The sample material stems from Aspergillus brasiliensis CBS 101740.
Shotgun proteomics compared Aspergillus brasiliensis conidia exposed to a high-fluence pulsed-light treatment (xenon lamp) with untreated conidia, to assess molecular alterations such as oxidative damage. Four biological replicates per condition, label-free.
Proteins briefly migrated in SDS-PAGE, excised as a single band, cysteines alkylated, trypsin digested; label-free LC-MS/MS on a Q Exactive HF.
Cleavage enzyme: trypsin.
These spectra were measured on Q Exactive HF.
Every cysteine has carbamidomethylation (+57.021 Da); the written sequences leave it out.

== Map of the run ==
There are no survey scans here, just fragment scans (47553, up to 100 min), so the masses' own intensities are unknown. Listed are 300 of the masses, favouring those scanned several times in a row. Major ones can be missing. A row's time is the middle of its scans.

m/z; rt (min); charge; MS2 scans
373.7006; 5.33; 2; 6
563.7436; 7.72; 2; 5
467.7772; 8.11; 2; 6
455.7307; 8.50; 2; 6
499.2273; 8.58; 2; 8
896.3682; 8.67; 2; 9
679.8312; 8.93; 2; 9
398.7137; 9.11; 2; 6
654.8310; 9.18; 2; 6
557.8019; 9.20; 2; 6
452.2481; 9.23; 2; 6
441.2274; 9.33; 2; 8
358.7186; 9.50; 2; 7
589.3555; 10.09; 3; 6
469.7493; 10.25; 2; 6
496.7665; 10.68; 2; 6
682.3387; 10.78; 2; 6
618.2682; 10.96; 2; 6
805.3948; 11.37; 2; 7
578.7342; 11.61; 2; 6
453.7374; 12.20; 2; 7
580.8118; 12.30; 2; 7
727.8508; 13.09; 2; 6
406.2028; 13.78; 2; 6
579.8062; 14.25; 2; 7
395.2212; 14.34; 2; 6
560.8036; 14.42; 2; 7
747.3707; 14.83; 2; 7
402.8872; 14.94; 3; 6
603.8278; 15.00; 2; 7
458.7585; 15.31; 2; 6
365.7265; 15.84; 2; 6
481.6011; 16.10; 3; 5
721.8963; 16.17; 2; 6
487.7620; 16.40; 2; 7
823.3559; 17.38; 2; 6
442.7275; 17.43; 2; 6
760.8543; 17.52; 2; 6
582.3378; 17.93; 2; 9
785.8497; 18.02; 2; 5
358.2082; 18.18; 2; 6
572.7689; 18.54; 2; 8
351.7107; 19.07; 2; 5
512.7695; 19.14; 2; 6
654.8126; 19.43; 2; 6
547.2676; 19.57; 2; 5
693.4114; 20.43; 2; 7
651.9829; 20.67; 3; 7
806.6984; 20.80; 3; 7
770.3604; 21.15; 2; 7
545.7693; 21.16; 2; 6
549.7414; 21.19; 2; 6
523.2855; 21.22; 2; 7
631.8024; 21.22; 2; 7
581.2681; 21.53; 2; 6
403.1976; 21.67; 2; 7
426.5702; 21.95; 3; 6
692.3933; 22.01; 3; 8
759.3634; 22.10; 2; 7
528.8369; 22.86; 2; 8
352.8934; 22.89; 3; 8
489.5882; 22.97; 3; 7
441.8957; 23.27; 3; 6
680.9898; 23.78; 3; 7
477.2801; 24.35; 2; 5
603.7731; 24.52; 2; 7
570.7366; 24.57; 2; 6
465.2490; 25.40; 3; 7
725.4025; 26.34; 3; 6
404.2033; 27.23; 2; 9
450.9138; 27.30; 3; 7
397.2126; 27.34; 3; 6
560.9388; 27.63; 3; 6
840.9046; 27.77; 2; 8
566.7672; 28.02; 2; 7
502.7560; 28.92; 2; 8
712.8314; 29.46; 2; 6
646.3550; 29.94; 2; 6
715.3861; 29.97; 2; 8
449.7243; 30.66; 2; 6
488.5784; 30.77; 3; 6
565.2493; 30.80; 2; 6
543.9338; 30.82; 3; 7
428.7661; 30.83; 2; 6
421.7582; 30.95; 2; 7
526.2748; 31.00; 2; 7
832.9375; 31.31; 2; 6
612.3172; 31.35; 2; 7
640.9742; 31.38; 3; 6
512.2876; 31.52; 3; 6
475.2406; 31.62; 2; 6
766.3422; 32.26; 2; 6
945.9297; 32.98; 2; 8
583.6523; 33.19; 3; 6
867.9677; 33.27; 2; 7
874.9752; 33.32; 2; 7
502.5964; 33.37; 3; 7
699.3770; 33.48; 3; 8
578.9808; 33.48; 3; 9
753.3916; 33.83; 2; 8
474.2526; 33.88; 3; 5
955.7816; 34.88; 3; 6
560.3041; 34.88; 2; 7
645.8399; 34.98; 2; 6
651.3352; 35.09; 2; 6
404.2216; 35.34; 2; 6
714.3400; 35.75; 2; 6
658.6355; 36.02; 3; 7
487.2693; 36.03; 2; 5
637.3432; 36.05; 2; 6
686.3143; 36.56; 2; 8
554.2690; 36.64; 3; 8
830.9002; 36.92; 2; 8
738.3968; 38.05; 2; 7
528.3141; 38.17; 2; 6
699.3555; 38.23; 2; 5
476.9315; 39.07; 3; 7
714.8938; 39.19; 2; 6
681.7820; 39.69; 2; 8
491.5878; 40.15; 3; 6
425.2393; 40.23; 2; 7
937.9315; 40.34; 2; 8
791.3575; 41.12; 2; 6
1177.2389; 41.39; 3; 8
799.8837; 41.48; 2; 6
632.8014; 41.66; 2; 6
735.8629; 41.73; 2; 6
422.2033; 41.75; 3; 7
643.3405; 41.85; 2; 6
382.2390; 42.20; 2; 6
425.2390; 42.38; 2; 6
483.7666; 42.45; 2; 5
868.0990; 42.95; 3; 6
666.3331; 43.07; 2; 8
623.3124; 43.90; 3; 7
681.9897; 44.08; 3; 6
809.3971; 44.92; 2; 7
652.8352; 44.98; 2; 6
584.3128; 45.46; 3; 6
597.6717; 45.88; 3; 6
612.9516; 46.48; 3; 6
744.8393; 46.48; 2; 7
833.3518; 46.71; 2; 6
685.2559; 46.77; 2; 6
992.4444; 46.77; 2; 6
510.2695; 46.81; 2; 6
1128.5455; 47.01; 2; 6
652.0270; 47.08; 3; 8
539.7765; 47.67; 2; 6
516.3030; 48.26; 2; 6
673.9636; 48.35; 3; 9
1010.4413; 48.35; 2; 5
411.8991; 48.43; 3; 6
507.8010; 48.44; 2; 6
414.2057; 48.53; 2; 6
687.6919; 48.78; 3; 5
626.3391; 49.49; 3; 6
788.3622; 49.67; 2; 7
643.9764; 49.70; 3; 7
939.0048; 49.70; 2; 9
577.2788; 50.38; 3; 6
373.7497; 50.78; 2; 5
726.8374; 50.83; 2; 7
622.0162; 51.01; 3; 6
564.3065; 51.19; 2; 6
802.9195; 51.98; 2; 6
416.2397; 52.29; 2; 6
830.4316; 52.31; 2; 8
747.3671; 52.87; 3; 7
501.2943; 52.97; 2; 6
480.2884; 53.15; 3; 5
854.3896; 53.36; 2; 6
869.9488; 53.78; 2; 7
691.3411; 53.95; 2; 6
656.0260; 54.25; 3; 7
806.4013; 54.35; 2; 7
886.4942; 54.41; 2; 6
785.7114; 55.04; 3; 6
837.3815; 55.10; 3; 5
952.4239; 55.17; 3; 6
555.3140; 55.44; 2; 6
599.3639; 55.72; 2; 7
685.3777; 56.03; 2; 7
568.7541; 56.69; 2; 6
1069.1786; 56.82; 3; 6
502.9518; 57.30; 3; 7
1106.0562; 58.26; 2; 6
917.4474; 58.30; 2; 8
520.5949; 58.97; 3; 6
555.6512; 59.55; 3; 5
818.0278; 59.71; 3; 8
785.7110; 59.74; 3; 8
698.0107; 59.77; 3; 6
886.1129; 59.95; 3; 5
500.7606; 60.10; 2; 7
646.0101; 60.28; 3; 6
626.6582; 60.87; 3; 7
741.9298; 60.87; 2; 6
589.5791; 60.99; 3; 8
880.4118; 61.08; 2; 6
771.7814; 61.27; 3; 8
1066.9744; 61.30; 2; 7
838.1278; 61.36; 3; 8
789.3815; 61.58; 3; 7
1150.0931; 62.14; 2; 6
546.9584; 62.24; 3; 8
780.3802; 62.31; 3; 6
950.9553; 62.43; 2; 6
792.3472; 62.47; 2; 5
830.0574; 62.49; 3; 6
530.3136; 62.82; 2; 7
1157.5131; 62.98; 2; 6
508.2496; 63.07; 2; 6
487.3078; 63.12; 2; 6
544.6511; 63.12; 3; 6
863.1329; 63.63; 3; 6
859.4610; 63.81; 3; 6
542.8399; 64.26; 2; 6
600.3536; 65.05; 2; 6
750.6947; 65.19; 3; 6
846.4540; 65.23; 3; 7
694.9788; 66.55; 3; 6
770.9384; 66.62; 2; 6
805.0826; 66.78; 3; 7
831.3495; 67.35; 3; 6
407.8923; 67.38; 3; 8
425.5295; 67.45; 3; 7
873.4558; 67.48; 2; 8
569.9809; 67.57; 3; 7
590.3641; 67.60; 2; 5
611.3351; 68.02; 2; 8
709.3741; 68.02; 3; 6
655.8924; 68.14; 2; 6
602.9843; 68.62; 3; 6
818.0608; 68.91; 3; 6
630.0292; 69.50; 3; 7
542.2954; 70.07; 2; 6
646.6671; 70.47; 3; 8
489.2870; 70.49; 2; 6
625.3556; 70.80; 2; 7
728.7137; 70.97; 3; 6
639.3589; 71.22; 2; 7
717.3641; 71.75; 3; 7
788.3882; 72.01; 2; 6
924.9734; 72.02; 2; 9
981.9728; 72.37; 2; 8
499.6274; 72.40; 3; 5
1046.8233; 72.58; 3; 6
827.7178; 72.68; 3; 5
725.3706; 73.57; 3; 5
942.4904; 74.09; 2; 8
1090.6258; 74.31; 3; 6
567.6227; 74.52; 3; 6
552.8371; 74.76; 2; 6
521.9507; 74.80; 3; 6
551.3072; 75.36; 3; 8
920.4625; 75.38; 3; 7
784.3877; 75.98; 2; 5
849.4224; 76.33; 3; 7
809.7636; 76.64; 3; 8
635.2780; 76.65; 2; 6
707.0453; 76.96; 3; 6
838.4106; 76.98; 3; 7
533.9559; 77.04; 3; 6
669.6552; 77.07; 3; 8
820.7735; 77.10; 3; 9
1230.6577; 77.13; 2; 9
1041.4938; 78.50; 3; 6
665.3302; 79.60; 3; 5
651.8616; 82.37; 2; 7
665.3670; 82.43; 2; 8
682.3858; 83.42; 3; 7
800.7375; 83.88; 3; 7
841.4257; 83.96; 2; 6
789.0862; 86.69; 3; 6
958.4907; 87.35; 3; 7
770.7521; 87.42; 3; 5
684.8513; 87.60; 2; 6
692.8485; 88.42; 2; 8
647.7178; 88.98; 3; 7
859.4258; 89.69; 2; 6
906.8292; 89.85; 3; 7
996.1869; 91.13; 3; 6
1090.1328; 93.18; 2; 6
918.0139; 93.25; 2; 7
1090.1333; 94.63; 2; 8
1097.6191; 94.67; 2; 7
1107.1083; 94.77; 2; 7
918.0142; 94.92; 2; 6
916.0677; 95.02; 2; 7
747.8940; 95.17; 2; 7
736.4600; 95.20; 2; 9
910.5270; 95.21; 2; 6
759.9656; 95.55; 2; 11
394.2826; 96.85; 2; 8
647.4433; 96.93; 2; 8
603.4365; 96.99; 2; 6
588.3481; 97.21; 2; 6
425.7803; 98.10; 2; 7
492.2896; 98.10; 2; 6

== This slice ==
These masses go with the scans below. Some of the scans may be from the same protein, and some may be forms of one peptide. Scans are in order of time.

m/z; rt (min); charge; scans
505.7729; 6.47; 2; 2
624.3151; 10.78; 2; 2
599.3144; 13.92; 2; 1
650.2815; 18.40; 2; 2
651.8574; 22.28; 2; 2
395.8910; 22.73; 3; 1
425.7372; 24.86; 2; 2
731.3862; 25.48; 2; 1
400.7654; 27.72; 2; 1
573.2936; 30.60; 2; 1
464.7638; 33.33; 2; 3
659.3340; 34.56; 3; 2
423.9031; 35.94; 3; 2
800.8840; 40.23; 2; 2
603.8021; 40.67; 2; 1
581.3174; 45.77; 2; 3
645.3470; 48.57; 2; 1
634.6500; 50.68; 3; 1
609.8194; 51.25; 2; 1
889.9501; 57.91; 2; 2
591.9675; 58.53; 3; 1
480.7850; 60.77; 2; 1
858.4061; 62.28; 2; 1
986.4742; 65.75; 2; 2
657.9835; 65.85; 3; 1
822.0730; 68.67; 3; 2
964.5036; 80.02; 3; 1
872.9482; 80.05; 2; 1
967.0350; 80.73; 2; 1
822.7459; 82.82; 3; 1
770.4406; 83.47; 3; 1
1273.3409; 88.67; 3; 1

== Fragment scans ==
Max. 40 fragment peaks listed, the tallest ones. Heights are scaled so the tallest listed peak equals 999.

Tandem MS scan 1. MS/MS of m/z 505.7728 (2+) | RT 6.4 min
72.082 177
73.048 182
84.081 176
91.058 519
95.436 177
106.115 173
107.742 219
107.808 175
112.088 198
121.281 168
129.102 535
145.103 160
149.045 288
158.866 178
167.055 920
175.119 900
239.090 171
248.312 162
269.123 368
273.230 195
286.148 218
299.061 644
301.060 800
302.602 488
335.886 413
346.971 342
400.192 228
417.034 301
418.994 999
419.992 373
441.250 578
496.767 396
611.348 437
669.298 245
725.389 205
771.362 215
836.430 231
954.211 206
Interpreted peaks:
- y1, 175.119
- y7^2, 441.250
- y5, 611.348
- p-18^2, 496.767
- b2-17, 269.123
- b7, 836.430
- b3, 400.192
- b2, 286.148
- y6, 725.389
- imm. R-17, 112.088
Candidate peptides: {"ERNPPIER": "95%"}
From: Importin subunit alpha (ASPBRDRAFT_69377, A0A1L9U5E8)

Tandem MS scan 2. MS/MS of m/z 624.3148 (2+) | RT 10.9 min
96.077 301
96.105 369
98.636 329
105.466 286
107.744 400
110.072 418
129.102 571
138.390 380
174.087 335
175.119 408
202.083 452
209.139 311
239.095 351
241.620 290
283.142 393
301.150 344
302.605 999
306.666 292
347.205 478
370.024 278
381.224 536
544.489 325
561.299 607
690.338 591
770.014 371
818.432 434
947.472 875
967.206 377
Interpreted peaks:
- y8, 947.472
- y5, 561.299
- y6, 690.338
- y3, 347.205
- b2, 202.083
- y7, 818.432
- y1, 175.119
- b3-18, 283.142
- b3, 301.150
- a2, 174.087
Candidate peptides: {"NSVEKEVDATR": "99%"}
From: PH domain-containing protein (ASPBRDRAFT_53404, A0A1L9UNP8)

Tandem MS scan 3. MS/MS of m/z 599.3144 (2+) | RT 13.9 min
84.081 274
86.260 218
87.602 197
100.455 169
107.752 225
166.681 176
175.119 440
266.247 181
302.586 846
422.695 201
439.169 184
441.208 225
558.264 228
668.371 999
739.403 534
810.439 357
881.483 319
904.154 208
Interpreted peaks:
- y6, 668.371
- y7, 739.403
- y1, 175.119
- y8, 810.439
- y9, 881.483
- b6-18, 441.208
Candidate peptides: {"TGSAAAAPAPVER": "90%"}
From: PH domain-containing protein (ASPBRDRAFT_53404, A0A1L9UNP8)

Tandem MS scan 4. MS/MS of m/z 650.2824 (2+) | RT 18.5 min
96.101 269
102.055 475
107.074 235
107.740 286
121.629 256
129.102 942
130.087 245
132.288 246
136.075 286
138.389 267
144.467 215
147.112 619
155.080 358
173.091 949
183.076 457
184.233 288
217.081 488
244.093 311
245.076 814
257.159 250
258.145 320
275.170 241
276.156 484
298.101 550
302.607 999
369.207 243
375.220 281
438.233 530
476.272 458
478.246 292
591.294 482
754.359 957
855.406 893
Interpreted peaks:
- y6, 754.359
- a2, 173.091
- y1-18, 129.102
- y7, 855.406
- int DE, 245.076
- y1, 147.112
- b3-18, 298.101
- int DT, 217.081
- y2, 276.156
- y5, 591.294
- a1, 102.055
- y4, 476.272
- b2-18, 183.076
- y2-18, 258.145
- imm. Y, 136.075
- y3, 375.220
- y1-17, 130.087
Candidate peptides: {"EADETYDTVEK": "99%"}
From: PH domain-containing protein (ASPBRDRAFT_53404, A0A1L9UNP8)

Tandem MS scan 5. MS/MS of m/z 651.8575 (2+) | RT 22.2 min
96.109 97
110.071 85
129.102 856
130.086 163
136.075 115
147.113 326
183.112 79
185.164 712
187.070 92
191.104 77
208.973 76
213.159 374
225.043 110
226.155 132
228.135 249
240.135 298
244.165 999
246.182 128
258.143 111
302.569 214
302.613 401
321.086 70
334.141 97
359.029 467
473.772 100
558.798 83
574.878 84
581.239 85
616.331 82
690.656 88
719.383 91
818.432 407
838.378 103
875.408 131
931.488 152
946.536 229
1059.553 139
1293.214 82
Interpreted peaks:
- y2, 244.165
- y1-18, 129.102
- y7, 818.432
- y1, 147.113
- b3, 228.135
- y8, 946.536
- y1-17, 130.086
- b9, 931.488
- b10, 1059.553
- y2-18, 226.155
- y8^2, 473.772
- int GEF, 334.141
- y11^2, 616.331
Candidate peptides: {"AGVEKGEFLQPK": "99%"}
From: Histone H1 (ASPBRDRAFT_37544, A0A1L9V334)

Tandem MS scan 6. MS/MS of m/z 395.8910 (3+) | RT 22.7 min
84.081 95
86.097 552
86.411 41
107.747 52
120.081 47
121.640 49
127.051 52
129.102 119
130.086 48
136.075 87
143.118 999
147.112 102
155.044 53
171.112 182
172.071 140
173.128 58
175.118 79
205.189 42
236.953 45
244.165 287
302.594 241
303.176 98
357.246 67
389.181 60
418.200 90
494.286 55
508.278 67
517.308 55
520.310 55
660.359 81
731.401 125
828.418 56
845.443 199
Interpreted peaks:
- a2, 143.118
- imm. L/I, 86.097
- y7, 845.443
- b2, 171.112
- y6, 731.401
- y1-18, 129.102
- y1, 147.112
- imm. K-17, 84.081
- y5, 660.359
- y9^2, 508.278
- y7-17, 828.418
- y1-17, 130.086
Candidate peptides: {"GIAVNALDREK": "99%"}
From: V-type proton ATPase catalytic subunit A (ASPBRDRAFT_116868, A0A1L9UVR8)

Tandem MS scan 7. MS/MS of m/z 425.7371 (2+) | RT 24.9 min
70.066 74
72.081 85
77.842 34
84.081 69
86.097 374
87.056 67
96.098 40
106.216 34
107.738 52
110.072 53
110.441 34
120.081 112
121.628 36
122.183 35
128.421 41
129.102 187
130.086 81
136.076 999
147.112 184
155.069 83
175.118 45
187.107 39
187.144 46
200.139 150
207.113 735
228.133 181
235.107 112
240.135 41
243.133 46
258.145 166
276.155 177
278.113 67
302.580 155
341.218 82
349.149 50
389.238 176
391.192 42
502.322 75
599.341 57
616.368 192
Interpreted peaks:
- imm. Y, 136.076
- a2, 207.113
- imm. L/I, 86.097
- y5, 616.368
- y1-18, 129.102
- y1, 147.112
- int NI, 228.133
- y2, 276.155
- y3, 389.238
- y2-18, 258.145
- int NI-28, 200.139
- b2, 235.107
- int NII, 341.218
- y1-17, 130.086
- y4, 502.322
- imm. K-17, 84.081
- imm. N, 87.056
- int YN, 278.113
- y5-17, 599.341
- b3, 349.149
- int IE, 243.133
Candidate peptides: {"AYNIIEK": "99%"}
From: Importin subunit alpha (ASPBRDRAFT_69377, A0A1L9U5E8)

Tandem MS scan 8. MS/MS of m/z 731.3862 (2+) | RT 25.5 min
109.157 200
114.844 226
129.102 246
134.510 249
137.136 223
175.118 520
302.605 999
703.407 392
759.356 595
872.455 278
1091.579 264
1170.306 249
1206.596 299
Interpreted peaks:
- b7, 759.356
- y1, 175.118
- y6, 703.407
- y11, 1206.596
- b8, 872.455
- y10, 1091.579
Candidate peptides: {"VRDATTDIQSSLR": "90%"}
From: V-type proton ATPase catalytic subunit A (ASPBRDRAFT_116868, A0A1L9UVR8)

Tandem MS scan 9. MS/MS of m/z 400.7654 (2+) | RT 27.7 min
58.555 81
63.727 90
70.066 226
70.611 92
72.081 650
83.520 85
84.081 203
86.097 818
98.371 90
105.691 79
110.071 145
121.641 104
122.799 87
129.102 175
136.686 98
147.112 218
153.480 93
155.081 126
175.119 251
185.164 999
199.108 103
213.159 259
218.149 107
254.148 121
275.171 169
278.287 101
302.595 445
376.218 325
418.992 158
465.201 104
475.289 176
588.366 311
Interpreted peaks:
- a2, 185.164
- imm. L/I, 86.097
- imm. V, 72.081
- y4, 376.218
- y6, 588.366
- b2, 213.159
- y1, 147.112
- imm. K-17, 84.081
- y5, 475.289
- y1-18, 129.102
- y3, 275.171
- y2, 218.149
Candidate peptides: {"VLLVTGAK": "99%"}
From: PRISE-like Rossmann-fold domain-containing protein (ASPBRDRAFT_145639, A0A1L9UXZ7)

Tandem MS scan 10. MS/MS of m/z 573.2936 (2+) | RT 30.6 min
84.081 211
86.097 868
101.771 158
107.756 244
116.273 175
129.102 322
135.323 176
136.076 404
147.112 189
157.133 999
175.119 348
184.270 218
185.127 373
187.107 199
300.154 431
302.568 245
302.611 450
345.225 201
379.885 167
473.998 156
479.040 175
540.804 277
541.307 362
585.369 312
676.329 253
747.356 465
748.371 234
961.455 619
Interpreted peaks:
- a2, 157.133
- imm. L/I, 86.097
- y9, 961.455
- y7, 747.356
- b3, 300.154
- b2, 185.127
- y1, 175.119
- y6, 676.329
- y3, 345.225
Candidate peptides: {"AIDVATDDVAR": "99%"}
From: Glutaredoxin domain-containing protein (ASPBRDRAFT_67469, A0A1L9UD44)

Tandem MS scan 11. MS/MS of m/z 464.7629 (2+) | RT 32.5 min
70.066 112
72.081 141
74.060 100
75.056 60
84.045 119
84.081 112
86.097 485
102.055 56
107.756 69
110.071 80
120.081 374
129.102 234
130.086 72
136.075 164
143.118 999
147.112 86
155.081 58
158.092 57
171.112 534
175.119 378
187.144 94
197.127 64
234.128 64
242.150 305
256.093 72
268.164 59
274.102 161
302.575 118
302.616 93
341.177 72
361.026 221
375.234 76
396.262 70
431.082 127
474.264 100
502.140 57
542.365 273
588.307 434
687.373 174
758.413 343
Compared with scan 6, this peptide measures about 257.14 Da lighter. Shared peaks include that scan's b2. Moved by the same mass: that scan's y6 to 474.264 (y4 here), y7 to 588.307 (y5 here).
Interpreted peaks:
- a2, 143.118
- b2, 171.112
- imm. L/I, 86.097
- y5, 588.307
- y1, 175.119
- y7, 758.413
- b3, 242.150
- y6, 687.373
- imm. V, 72.081
- y4, 474.264
- y1-17, 158.092
Candidate peptides: {"GIAVNALDR": "99%"}
From: V-type proton ATPase catalytic subunit A (ASPBRDRAFT_116868, A0A1L9UVR8)

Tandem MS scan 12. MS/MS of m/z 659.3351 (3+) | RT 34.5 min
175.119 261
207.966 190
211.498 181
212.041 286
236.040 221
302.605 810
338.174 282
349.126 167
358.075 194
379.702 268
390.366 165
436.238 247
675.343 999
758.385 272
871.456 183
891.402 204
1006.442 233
Interpreted peaks:
- y7, 675.343
- y7^2, 338.174
- b7, 758.385
- b7^2, 379.702
- y1, 175.119
- b8^2, 436.238
- y10, 1006.442
- y9, 891.402
Candidate peptides: {"HLHEALGLVDTDPSATSGR": "90%"}
From: PH domain-containing protein (ASPBRDRAFT_53404, A0A1L9UNP8)

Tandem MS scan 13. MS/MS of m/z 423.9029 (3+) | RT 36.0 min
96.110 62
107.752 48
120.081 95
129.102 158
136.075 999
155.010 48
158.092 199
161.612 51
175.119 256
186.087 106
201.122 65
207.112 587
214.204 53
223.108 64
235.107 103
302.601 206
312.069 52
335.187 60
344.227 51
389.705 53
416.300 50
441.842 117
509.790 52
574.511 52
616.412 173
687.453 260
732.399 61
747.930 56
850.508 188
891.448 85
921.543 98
Interpreted peaks:
- imm. Y, 136.075
- a2, 207.112
- y6, 687.453
- y1, 175.119
- y1-17, 158.092
- y7, 850.508
- y5, 616.412
- int NA, 186.087
- b2, 235.107
- y8, 921.543
- int SI, 201.122
- y9-17^2, 509.790
- y6^2, 344.227
- y3, 416.300
Candidate peptides: {"AYNAYASILKR": "99%"}
From: PH domain-containing protein (ASPBRDRAFT_53404, A0A1L9UNP8)

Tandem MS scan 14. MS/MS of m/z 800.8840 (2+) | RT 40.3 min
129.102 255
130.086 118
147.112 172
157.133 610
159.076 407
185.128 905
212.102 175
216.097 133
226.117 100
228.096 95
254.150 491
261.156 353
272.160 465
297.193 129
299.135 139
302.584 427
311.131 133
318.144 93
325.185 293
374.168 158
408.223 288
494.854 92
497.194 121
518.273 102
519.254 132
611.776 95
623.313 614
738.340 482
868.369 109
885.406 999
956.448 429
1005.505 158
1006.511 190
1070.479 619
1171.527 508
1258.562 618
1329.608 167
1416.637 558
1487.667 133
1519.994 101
Interpreted peaks:
- y7, 885.406
- b2, 185.128
- y9, 1070.479
- y11, 1258.562
- y5, 623.313
- a2, 157.133
- y13, 1416.637
- y10, 1171.527
- b3-18, 254.150
- y6, 738.340
- b3, 272.160
- y8, 956.448
- int AS, 159.076
- y2, 261.156
- b4-18, 325.185
- y3, 408.223
- y1-18, 129.102
- y1, 147.112
- y12, 1329.608
- int ASTN, 374.168
- int TN, 216.097
- y14, 1487.667
- y4-17, 519.254
- y1-17, 130.086
- y7-17, 868.369
- y4-18, 518.273
Candidate peptides: {"IASASTNAFDSQFNK": "99%"}
From: Histone H1 (ASPBRDRAFT_37544, A0A1L9V334)

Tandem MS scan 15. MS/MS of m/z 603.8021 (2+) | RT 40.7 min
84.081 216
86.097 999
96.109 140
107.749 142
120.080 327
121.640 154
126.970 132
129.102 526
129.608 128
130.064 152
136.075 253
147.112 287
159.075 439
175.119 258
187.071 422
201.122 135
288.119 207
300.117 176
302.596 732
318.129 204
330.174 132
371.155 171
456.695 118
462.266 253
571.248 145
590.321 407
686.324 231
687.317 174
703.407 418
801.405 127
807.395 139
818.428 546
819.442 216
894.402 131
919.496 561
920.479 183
Interpreted peaks:
- imm. L/I, 86.097
- y8, 919.496
- y7, 818.428
- a2, 159.075
- b2, 187.071
- y6, 703.407
- y5, 590.321
- y1, 175.119
- y4, 462.266
- b3, 288.119
- int TTD, 318.129
- int TTD-18, 300.117
- b4-18, 371.155
- int SL, 201.122
- y7-17, 801.405
Candidate peptides: {"DATTDIQSSLR": "99%"}
From: V-type proton ATPase catalytic subunit A (ASPBRDRAFT_116868, A0A1L9UVR8)

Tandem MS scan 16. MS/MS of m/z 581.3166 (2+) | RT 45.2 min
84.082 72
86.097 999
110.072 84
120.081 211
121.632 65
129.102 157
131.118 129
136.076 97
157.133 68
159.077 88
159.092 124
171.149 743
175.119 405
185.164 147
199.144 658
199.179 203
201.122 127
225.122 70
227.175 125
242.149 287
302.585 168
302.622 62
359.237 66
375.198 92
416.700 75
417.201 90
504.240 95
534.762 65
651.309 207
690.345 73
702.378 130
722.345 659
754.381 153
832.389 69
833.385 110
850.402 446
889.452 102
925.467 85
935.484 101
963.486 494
Interpreted peaks:
- imm. L/I, 86.097
- a2, 171.149
- y6, 722.345
- b2, 199.144
- y8, 963.486
- y7, 850.402
- y1, 175.119
- int LQ, 242.149
- imm. F, 120.081
- y5, 651.309
- y7-17, 833.385
- y4, 504.240
- y3, 375.198
- y7-18^2, 416.700
- y7-18, 832.389
Candidate peptides: {"VVLQAFEAER": "99%"}
From: Adenylyl cyclase-associated protein (ASPBRDRAFT_41332, A0A1L9UPL0)

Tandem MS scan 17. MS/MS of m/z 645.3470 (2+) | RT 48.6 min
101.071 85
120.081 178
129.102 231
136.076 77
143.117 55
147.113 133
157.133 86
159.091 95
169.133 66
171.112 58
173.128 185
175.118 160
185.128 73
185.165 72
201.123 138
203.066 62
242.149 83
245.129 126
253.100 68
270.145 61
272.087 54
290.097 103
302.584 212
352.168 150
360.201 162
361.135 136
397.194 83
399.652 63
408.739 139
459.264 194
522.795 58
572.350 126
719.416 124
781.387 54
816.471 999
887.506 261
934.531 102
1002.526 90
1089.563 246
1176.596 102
Interpreted peaks:
- y7, 816.471
- y8, 887.506
- y10, 1089.563
- y4, 459.264
- a2, 173.128
- imm. F, 120.081
- y3, 360.201
- y1, 175.118
- y7^2, 408.739
- b2, 201.123
- int SSDA, 361.135
- y5, 572.350
- int PF, 245.129
- y6, 719.416
- int SSD, 290.097
- y11, 1176.596
- y9, 1002.526
- imm. Q, 101.071
- int SD, 203.066
- b3-18, 270.145
- int SSD-18, 272.087
Candidate peptides: {"LSSDAPFIVGQR": "99%"}
From: V-type proton ATPase catalytic subunit A (ASPBRDRAFT_116868, A0A1L9UVR8)

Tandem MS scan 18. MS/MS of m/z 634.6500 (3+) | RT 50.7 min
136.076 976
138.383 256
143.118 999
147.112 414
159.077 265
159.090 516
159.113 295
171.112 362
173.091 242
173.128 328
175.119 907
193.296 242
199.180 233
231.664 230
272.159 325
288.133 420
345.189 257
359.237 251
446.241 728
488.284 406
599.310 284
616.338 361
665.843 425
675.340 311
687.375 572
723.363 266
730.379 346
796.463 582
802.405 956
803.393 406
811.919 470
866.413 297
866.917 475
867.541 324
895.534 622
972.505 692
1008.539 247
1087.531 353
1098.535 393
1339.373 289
Interpreted peaks:
- a2, 143.118
- y7, 802.405
- y1, 175.119
- y9, 972.505
- y6, 687.375
- imm. W, 159.090
- y15^2 iso1, 866.917
- int TW, 288.133
- y4, 488.284
- b2, 171.112
- y5, 616.338
- y10, 1087.531
- b3, 272.159
- y15^2, 866.413
- y5-17, 599.310
- y3, 359.237
Candidate peptides: {"GLTWNDKDGIDAQEALR": "99%"}
From: Adenylyl cyclase-associated protein (ASPBRDRAFT_41332, A0A1L9UPL0)

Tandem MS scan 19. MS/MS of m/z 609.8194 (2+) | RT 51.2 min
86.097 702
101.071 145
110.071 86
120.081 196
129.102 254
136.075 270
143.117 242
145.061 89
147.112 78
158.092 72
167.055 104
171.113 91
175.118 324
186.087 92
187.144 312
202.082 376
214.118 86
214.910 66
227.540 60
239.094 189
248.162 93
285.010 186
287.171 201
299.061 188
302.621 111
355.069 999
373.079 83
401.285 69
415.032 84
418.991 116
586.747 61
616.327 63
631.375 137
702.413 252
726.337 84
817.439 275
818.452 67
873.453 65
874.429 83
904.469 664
Interpreted peaks:
- imm. L/I, 86.097
- y8, 904.469
- b3, 202.082
- y1, 175.118
- y7, 817.439
- y6, 702.413
- y5, 631.375
- b2, 145.061
- y1-17, 158.092
- y3, 401.285
Candidate peptides: {"SGGLSDATEILR": "99%"}
From: PH domain-containing protein (ASPBRDRAFT_53404, A0A1L9UNP8)

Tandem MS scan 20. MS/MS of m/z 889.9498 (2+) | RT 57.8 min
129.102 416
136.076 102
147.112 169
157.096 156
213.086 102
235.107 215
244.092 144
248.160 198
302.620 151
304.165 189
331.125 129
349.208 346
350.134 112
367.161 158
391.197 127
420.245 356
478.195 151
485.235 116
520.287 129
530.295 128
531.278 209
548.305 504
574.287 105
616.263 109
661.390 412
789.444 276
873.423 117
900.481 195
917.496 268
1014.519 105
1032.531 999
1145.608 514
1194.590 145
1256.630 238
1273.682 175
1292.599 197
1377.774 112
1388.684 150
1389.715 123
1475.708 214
Interpreted peaks:
- y9, 1032.531
- y10, 1145.608
- y5, 548.305
- a2, 129.102
- y6, 661.390
- y4, 420.245
- y3, 349.208
- y7, 789.444
- y8, 917.496
- y11-17, 1256.630
- int FS, 235.107
- y13, 1475.708
- y5-17, 531.278
- y2, 248.160
- y8-17, 900.481
- b3, 304.165
- y11, 1273.682
- y1, 147.112
- b2, 157.096
- int FSDQ, 478.195
- y12, 1388.684
- int DQ, 244.092
- int SDQ, 331.125
- y5-18, 530.295
- b4, 391.197
- int QIDQ, 485.235
- int FSD, 350.134
- b6-18, 616.263
- y9-18, 1014.519
Candidate peptides: {"GVFSDQIDQQIQATTK": "99%"}
From: Importin subunit alpha (ASPBRDRAFT_69377, A0A1L9U5E8)

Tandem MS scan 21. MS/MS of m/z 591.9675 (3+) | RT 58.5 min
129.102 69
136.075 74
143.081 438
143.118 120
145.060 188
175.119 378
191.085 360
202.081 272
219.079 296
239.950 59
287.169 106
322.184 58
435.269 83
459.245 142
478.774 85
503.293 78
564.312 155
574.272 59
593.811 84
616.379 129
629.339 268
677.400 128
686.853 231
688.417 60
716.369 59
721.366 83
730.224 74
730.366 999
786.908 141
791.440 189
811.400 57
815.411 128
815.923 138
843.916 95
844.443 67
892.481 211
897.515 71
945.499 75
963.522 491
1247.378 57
Relative to scan 19, the neutral mass is about 555.26 Da heavier. The peaks in common include that scan's b2, b3 and y1.
Interpreted peaks:
- y5, 730.366
- y1, 175.119
- b3, 202.081
- y10^2, 629.339
- y11^2, 686.853
- b2, 145.060
- y3, 459.245
- y13^2, 786.908
- y14^2, 815.411
- y15^2, 843.916
- y7^2, 478.774
- y9^2, 593.811
- y12-18^2, 721.366
- y4, 574.272
Candidate peptides: {"SGGLSDATEILRDFHR": "99%"}
From: PH domain-containing protein (ASPBRDRAFT_53404, A0A1L9UNP8)

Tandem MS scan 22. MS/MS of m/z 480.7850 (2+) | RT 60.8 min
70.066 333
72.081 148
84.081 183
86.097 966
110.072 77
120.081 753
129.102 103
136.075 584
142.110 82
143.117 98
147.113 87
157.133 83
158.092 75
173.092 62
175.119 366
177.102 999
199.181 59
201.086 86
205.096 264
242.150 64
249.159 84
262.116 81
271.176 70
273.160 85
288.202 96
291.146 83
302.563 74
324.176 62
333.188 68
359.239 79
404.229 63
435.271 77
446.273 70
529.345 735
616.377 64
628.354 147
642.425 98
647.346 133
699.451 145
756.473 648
Interpreted peaks:
- a2, 177.102
- imm. L/I, 86.097
- imm. F, 120.081
- y5, 529.345
- y8, 756.473
- y1, 175.119
- b2, 205.096
- y7, 699.451
- y6, 642.425
- y2, 288.202
- b3, 262.116
- y1-17, 158.092
- y2-17, 271.176
- int IGA, 242.150
Candidate peptides: {"GFGGIGAILR": "99%"}
From: eRF1/Pelota-like N-terminal domain-containing protein (ASPBRDRAFT_58106, A0A1L9UAQ8)

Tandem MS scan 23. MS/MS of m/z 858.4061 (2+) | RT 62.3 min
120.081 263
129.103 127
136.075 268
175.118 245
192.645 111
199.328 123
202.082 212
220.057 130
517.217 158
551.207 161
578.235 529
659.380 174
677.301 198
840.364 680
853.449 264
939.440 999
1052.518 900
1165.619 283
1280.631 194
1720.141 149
Interpreted peaks:
- y8, 939.440
- y9, 1052.518
- y7, 840.364
- y5, 578.235
- imm. Y, 136.075
- imm. F, 120.081
- y1, 175.118
- int SN, 202.082
- y6, 677.301
- y11, 1280.631
- b5, 551.207
Candidate peptides: {"FSNSDIIVYVGCGER": "99%"}
From: V-type proton ATPase catalytic subunit A (ASPBRDRAFT_116868, A0A1L9UVR8)

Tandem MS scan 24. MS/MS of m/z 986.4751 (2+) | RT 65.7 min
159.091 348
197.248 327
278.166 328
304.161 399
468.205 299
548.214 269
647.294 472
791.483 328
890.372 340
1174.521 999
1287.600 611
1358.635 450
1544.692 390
Interpreted peaks:
- y11, 1174.521
- y12, 1287.600
- y5, 647.294
- y13, 1358.635
- imm. W, 159.091
- y8, 890.372
Candidate peptides: {"EQAVWALGNIAGDSPQCR": "90%"}
From: Importin subunit alpha (ASPBRDRAFT_69377, A0A1L9U5E8)

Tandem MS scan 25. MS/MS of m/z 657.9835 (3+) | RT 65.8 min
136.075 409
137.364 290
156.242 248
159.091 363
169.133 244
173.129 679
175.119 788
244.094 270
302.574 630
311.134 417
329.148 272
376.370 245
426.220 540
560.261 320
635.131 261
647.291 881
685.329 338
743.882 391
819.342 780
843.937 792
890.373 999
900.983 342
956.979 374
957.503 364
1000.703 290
Interpreted peaks:
- y8, 890.373
- y5, 647.291
- y1, 175.119
- y7, 819.342
- b3-18, 311.134
- imm. W, 159.091
- b6, 685.329
- y4, 560.261
- b3, 329.148
- int AGD, 244.094
Candidate peptides: {"EQAVWALGNIAGDSPQCR": "90%"}
From: Importin subunit alpha (ASPBRDRAFT_69377, A0A1L9U5E8)

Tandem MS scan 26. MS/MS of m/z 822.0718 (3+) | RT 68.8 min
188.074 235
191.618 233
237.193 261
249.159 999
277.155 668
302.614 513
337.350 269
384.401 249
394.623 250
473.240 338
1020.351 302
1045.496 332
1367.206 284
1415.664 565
Interpreted peaks:
- a2, 249.159
- b2, 277.155
- y12, 1415.664
- y4, 473.240
- y9, 1045.496
Candidate peptides: {"YLVSQGCIKPLCDLLACPDNK": "60%"}
From: Importin subunit alpha (ASPBRDRAFT_69377, A0A1L9U5E8), if the peptide is right

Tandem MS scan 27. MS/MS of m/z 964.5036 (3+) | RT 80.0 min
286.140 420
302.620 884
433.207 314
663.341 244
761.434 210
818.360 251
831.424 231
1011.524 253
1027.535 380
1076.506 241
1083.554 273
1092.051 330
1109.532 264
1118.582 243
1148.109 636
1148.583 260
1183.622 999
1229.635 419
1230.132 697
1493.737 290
Interpreted peaks:
- y11, 1183.622
- y22^2 iso1, 1230.132
- y21^2, 1148.109
- b3, 286.140
- y22^2, 1229.635
- y19^2, 1027.535
- b4, 433.207
- y9-18, 1011.524
Candidate peptides: {"ADVFYIQEDTGLQVKPGDLVIVEADR selected as M+1": "60%"}
From: PSP1 C-terminal domain-containing protein (ASPBRDRAFT_193761, A0A1L9UU31), if the peptide is right

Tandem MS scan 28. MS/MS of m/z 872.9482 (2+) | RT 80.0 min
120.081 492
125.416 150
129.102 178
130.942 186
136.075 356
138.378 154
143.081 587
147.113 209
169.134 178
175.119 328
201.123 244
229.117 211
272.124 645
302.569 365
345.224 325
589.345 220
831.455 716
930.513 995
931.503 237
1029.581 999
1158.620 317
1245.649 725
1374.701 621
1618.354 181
Interpreted peaks:
- y9, 1029.581
- y8, 930.513
- y11, 1245.649
- y7, 831.455
- b3, 272.124
- y12, 1374.701
- b2, 143.081
- y1, 175.119
- y3, 345.224
- y10, 1158.620
- int EV-28, 201.123
- y5, 589.345
- int EV, 229.117
Candidate peptides: {"AAEVESEVVNQLMGLR": "99%"}
From: PH domain-containing protein (ASPBRDRAFT_53404, A0A1L9UNP8)

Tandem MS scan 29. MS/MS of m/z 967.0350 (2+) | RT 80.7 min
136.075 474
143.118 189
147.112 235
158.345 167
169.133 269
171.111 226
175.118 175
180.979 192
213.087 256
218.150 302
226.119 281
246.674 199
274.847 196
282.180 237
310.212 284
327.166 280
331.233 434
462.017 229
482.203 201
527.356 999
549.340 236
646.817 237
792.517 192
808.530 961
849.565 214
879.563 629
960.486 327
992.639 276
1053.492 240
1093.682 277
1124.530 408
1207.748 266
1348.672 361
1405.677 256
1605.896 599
Interpreted peaks:
- y5, 527.356
- y8, 808.530
- y9, 879.563
- y15, 1605.896
- y3, 331.233
- b10, 1124.530
- y2, 218.150
- int LPV, 310.212
- int PQ, 226.119
- b3, 327.166
- y11, 1093.682
- y10, 992.639
- y12, 1207.748
- int PD, 213.087
- b9, 1053.492
- int IAP, 282.180
- y1, 147.112
- a2, 171.111
Candidate peptides: {"TPQPDWNTIAPALPVLAK selected as M+1": "99%"}
From: Importin subunit alpha (ASPBRDRAFT_69377, A0A1L9U5E8)

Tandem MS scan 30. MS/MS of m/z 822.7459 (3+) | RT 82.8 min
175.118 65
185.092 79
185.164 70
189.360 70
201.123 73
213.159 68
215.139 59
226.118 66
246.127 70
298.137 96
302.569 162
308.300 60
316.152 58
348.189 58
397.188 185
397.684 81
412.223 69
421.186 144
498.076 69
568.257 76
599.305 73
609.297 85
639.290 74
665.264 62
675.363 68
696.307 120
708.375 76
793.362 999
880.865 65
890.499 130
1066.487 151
Interpreted peaks:
- y8, 793.362
- y8^2, 397.188
- y10, 1066.487
- y4, 421.186
- y7, 696.307
- int LDS-18, 298.137
- int PS, 185.092
- y5, 568.257
- y6, 639.290
- int SL, 201.123
- a2, 185.164
- b6, 675.363
- b2, 213.159
- int PGA, 226.118
- int SLF, 348.189
- int LDS, 316.152
Candidate peptides: {"VLDSLFPSVQGGTVCIPGAFGCGK": "90%"}
From: V-type proton ATPase catalytic subunit A (ASPBRDRAFT_116868, A0A1L9UVR8)

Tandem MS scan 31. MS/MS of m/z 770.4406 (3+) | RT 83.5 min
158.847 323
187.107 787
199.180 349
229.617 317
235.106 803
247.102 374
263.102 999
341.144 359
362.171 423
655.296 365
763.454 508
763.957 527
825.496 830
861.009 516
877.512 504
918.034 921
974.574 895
Interpreted peaks:
- b2, 263.102
- b17^2, 918.034
- y18^2, 974.574
- y15^2, 825.496
- a2, 235.106
- b16^2, 861.009
- b3, 362.171
Candidate peptides: {"DFVLNAGALRPLLNLINDGRK": "90%"}
From: Importin subunit alpha (ASPBRDRAFT_69377, A0A1L9U5E8)

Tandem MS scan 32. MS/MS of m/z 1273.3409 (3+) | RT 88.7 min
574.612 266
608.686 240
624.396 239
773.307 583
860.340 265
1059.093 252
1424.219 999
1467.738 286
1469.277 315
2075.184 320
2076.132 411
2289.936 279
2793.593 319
Interpreted peaks:
- y27^2, 1424.219
- y19, 2075.184
- y28^2, 1467.738
Candidate peptides: {"VGSVSIVAAVSPPGGDFSDPVTSSTLGIVQVFWGLDKK selected as M+1": "60%"}
From: V-type proton ATPase catalytic subunit A (ASPBRDRAFT_116868, A0A1L9UVR8), if the peptide is right

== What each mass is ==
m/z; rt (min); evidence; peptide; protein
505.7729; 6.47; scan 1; ERNPPIER; Importin subunit alpha (A0A1L9U5E8)
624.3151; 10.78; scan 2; NSVEKEVDATR; PH domain-containing protein (A0A1L9UNP8)
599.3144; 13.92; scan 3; TGSAAAAPAPVER; PH domain-containing protein (A0A1L9UNP8)
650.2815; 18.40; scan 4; EADETYDTVEK; PH domain-containing protein (A0A1L9UNP8)
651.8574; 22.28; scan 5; AGVEKGEFLQPK; Histone H1 (A0A1L9V334)
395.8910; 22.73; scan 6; GIAVNALDREK; V-type proton ATPase catalytic subunit A (A0A1L9UVR8)
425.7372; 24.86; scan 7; AYNIIEK; Importin subunit alpha (A0A1L9U5E8)
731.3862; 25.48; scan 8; VRDATTDIQSSLR; V-type proton ATPase catalytic subunit A (A0A1L9UVR8)
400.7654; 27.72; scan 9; VLLVTGAK; PRISE-like Rossmann-fold domain-containing protein (A0A1L9UXZ7)
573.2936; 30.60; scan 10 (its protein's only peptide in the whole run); AIDVATDDVAR; Glutaredoxin domain-containing protein (A0A1L9UD44) (rests on one peptide)
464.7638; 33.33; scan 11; GIAVNALDR; V-type proton ATPase catalytic subunit A (A0A1L9UVR8)
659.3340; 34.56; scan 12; HLHEALGLVDTDPSATSGR; PH domain-containing protein (A0A1L9UNP8)
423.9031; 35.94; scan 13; AYNAYASILKR; PH domain-containing protein (A0A1L9UNP8)
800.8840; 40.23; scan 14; IASASTNAFDSQFNK; Histone H1 (A0A1L9V334)
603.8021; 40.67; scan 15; DATTDIQSSLR; V-type proton ATPase catalytic subunit A (A0A1L9UVR8)
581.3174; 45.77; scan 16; VVLQAFEAER; Adenylyl cyclase-associated protein (A0A1L9UPL0)
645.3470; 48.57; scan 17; LSSDAPFIVGQR; V-type proton ATPase catalytic subunit A (A0A1L9UVR8)
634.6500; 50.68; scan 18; GLTWNDKDGIDAQEALR; Adenylyl cyclase-associated protein (A0A1L9UPL0)
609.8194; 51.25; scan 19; SGGLSDATEILR; PH domain-containing protein (A0A1L9UNP8)
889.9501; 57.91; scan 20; GVFSDQIDQQIQATTK; Importin subunit alpha (A0A1L9U5E8)
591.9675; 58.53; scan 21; SGGLSDATEILRDFHR; PH domain-containing protein (A0A1L9UNP8)
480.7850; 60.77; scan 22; GFGGIGAILR; eRF1/Pelota-like N-terminal domain-containing protein (A0A1L9UAQ8)
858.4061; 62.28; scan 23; FSNSDIIVYVGCGER; V-type proton ATPase catalytic subunit A (A0A1L9UVR8)
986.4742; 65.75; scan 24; EQAVWALGNIAGDSPQCR; Importin subunit alpha (A0A1L9U5E8)
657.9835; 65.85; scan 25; EQAVWALGNIAGDSPQCR; Importin subunit alpha (A0A1L9U5E8)
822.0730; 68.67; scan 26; YLVSQGCIKPLCDLLACPDNK (uncertain); Importin subunit alpha (A0A1L9U5E8), if the peptide is right
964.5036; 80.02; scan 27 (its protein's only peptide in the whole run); ADVFYIQEDTGLQVKPGDLVIVEADR selected as M+1 (uncertain); PSP1 C-terminal domain-containing protein (A0A1L9UU31), if the peptide is right (rests on one peptide)
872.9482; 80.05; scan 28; AAEVESEVVNQLMGLR; PH domain-containing protein (A0A1L9UNP8)
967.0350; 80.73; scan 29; TPQPDWNTIAPALPVLAK selected as M+1; Importin subunit alpha (A0A1L9U5E8)
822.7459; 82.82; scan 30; VLDSLFPSVQGGTVCIPGAFGCGK; V-type proton ATPase catalytic subunit A (A0A1L9UVR8)
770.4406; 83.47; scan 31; DFVLNAGALRPLLNLINDGRK; Importin subunit alpha (A0A1L9U5E8)
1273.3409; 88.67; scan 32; VGSVSIVAAVSPPGGDFSDPVTSSTLGIVQVFWGLDKK selected as M+1 (uncertain); V-type proton ATPase catalytic subunit A (A0A1L9UVR8), if the peptide is right

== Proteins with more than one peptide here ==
- Scans 1, 7, 20, 24, 25, 29 and 31: 6 peptides of Importin subunit alpha (ASPBRDRAFT_69377, A0A1L9U5E8). These scans cover residues 89-104, 112-119, 184-222, 241-258 and 497-503 of its 548 residues. Scan 26 may belong here too.
- Scans 2, 3, 4, 12, 13, 19, 21 and 28: 8 peptides of PH domain-containing protein (ASPBRDRAFT_53404, A0A1L9UNP8). These scans cover residues 220-235, 244-259, 278-288, 293-311, 360-381 and 648-660 of its 834 residues.
- Scans 5 and 14: 2 peptides of Histone H1 (ASPBRDRAFT_37544, A0A1L9V334). These scans cover residues 60-74 and 78-89 of its 105 residues.
- Scans 6, 8, 11, 15, 17, 23 and 30: 7 peptides of V-type proton ATPase catalytic subunit A (ASPBRDRAFT_116868, A0A1L9UVR8). These scans cover residues 115-125, 215-250, 260-274 and 558-570 of its 604 residues. Scan 32 may belong here too.
- Scans 16 and 18: 2 peptides of Adenylyl cyclase-associated protein (ASPBRDRAFT_41332, A0A1L9UPL0). These scans cover residues 102-111 and 229-245 of its 530 residues.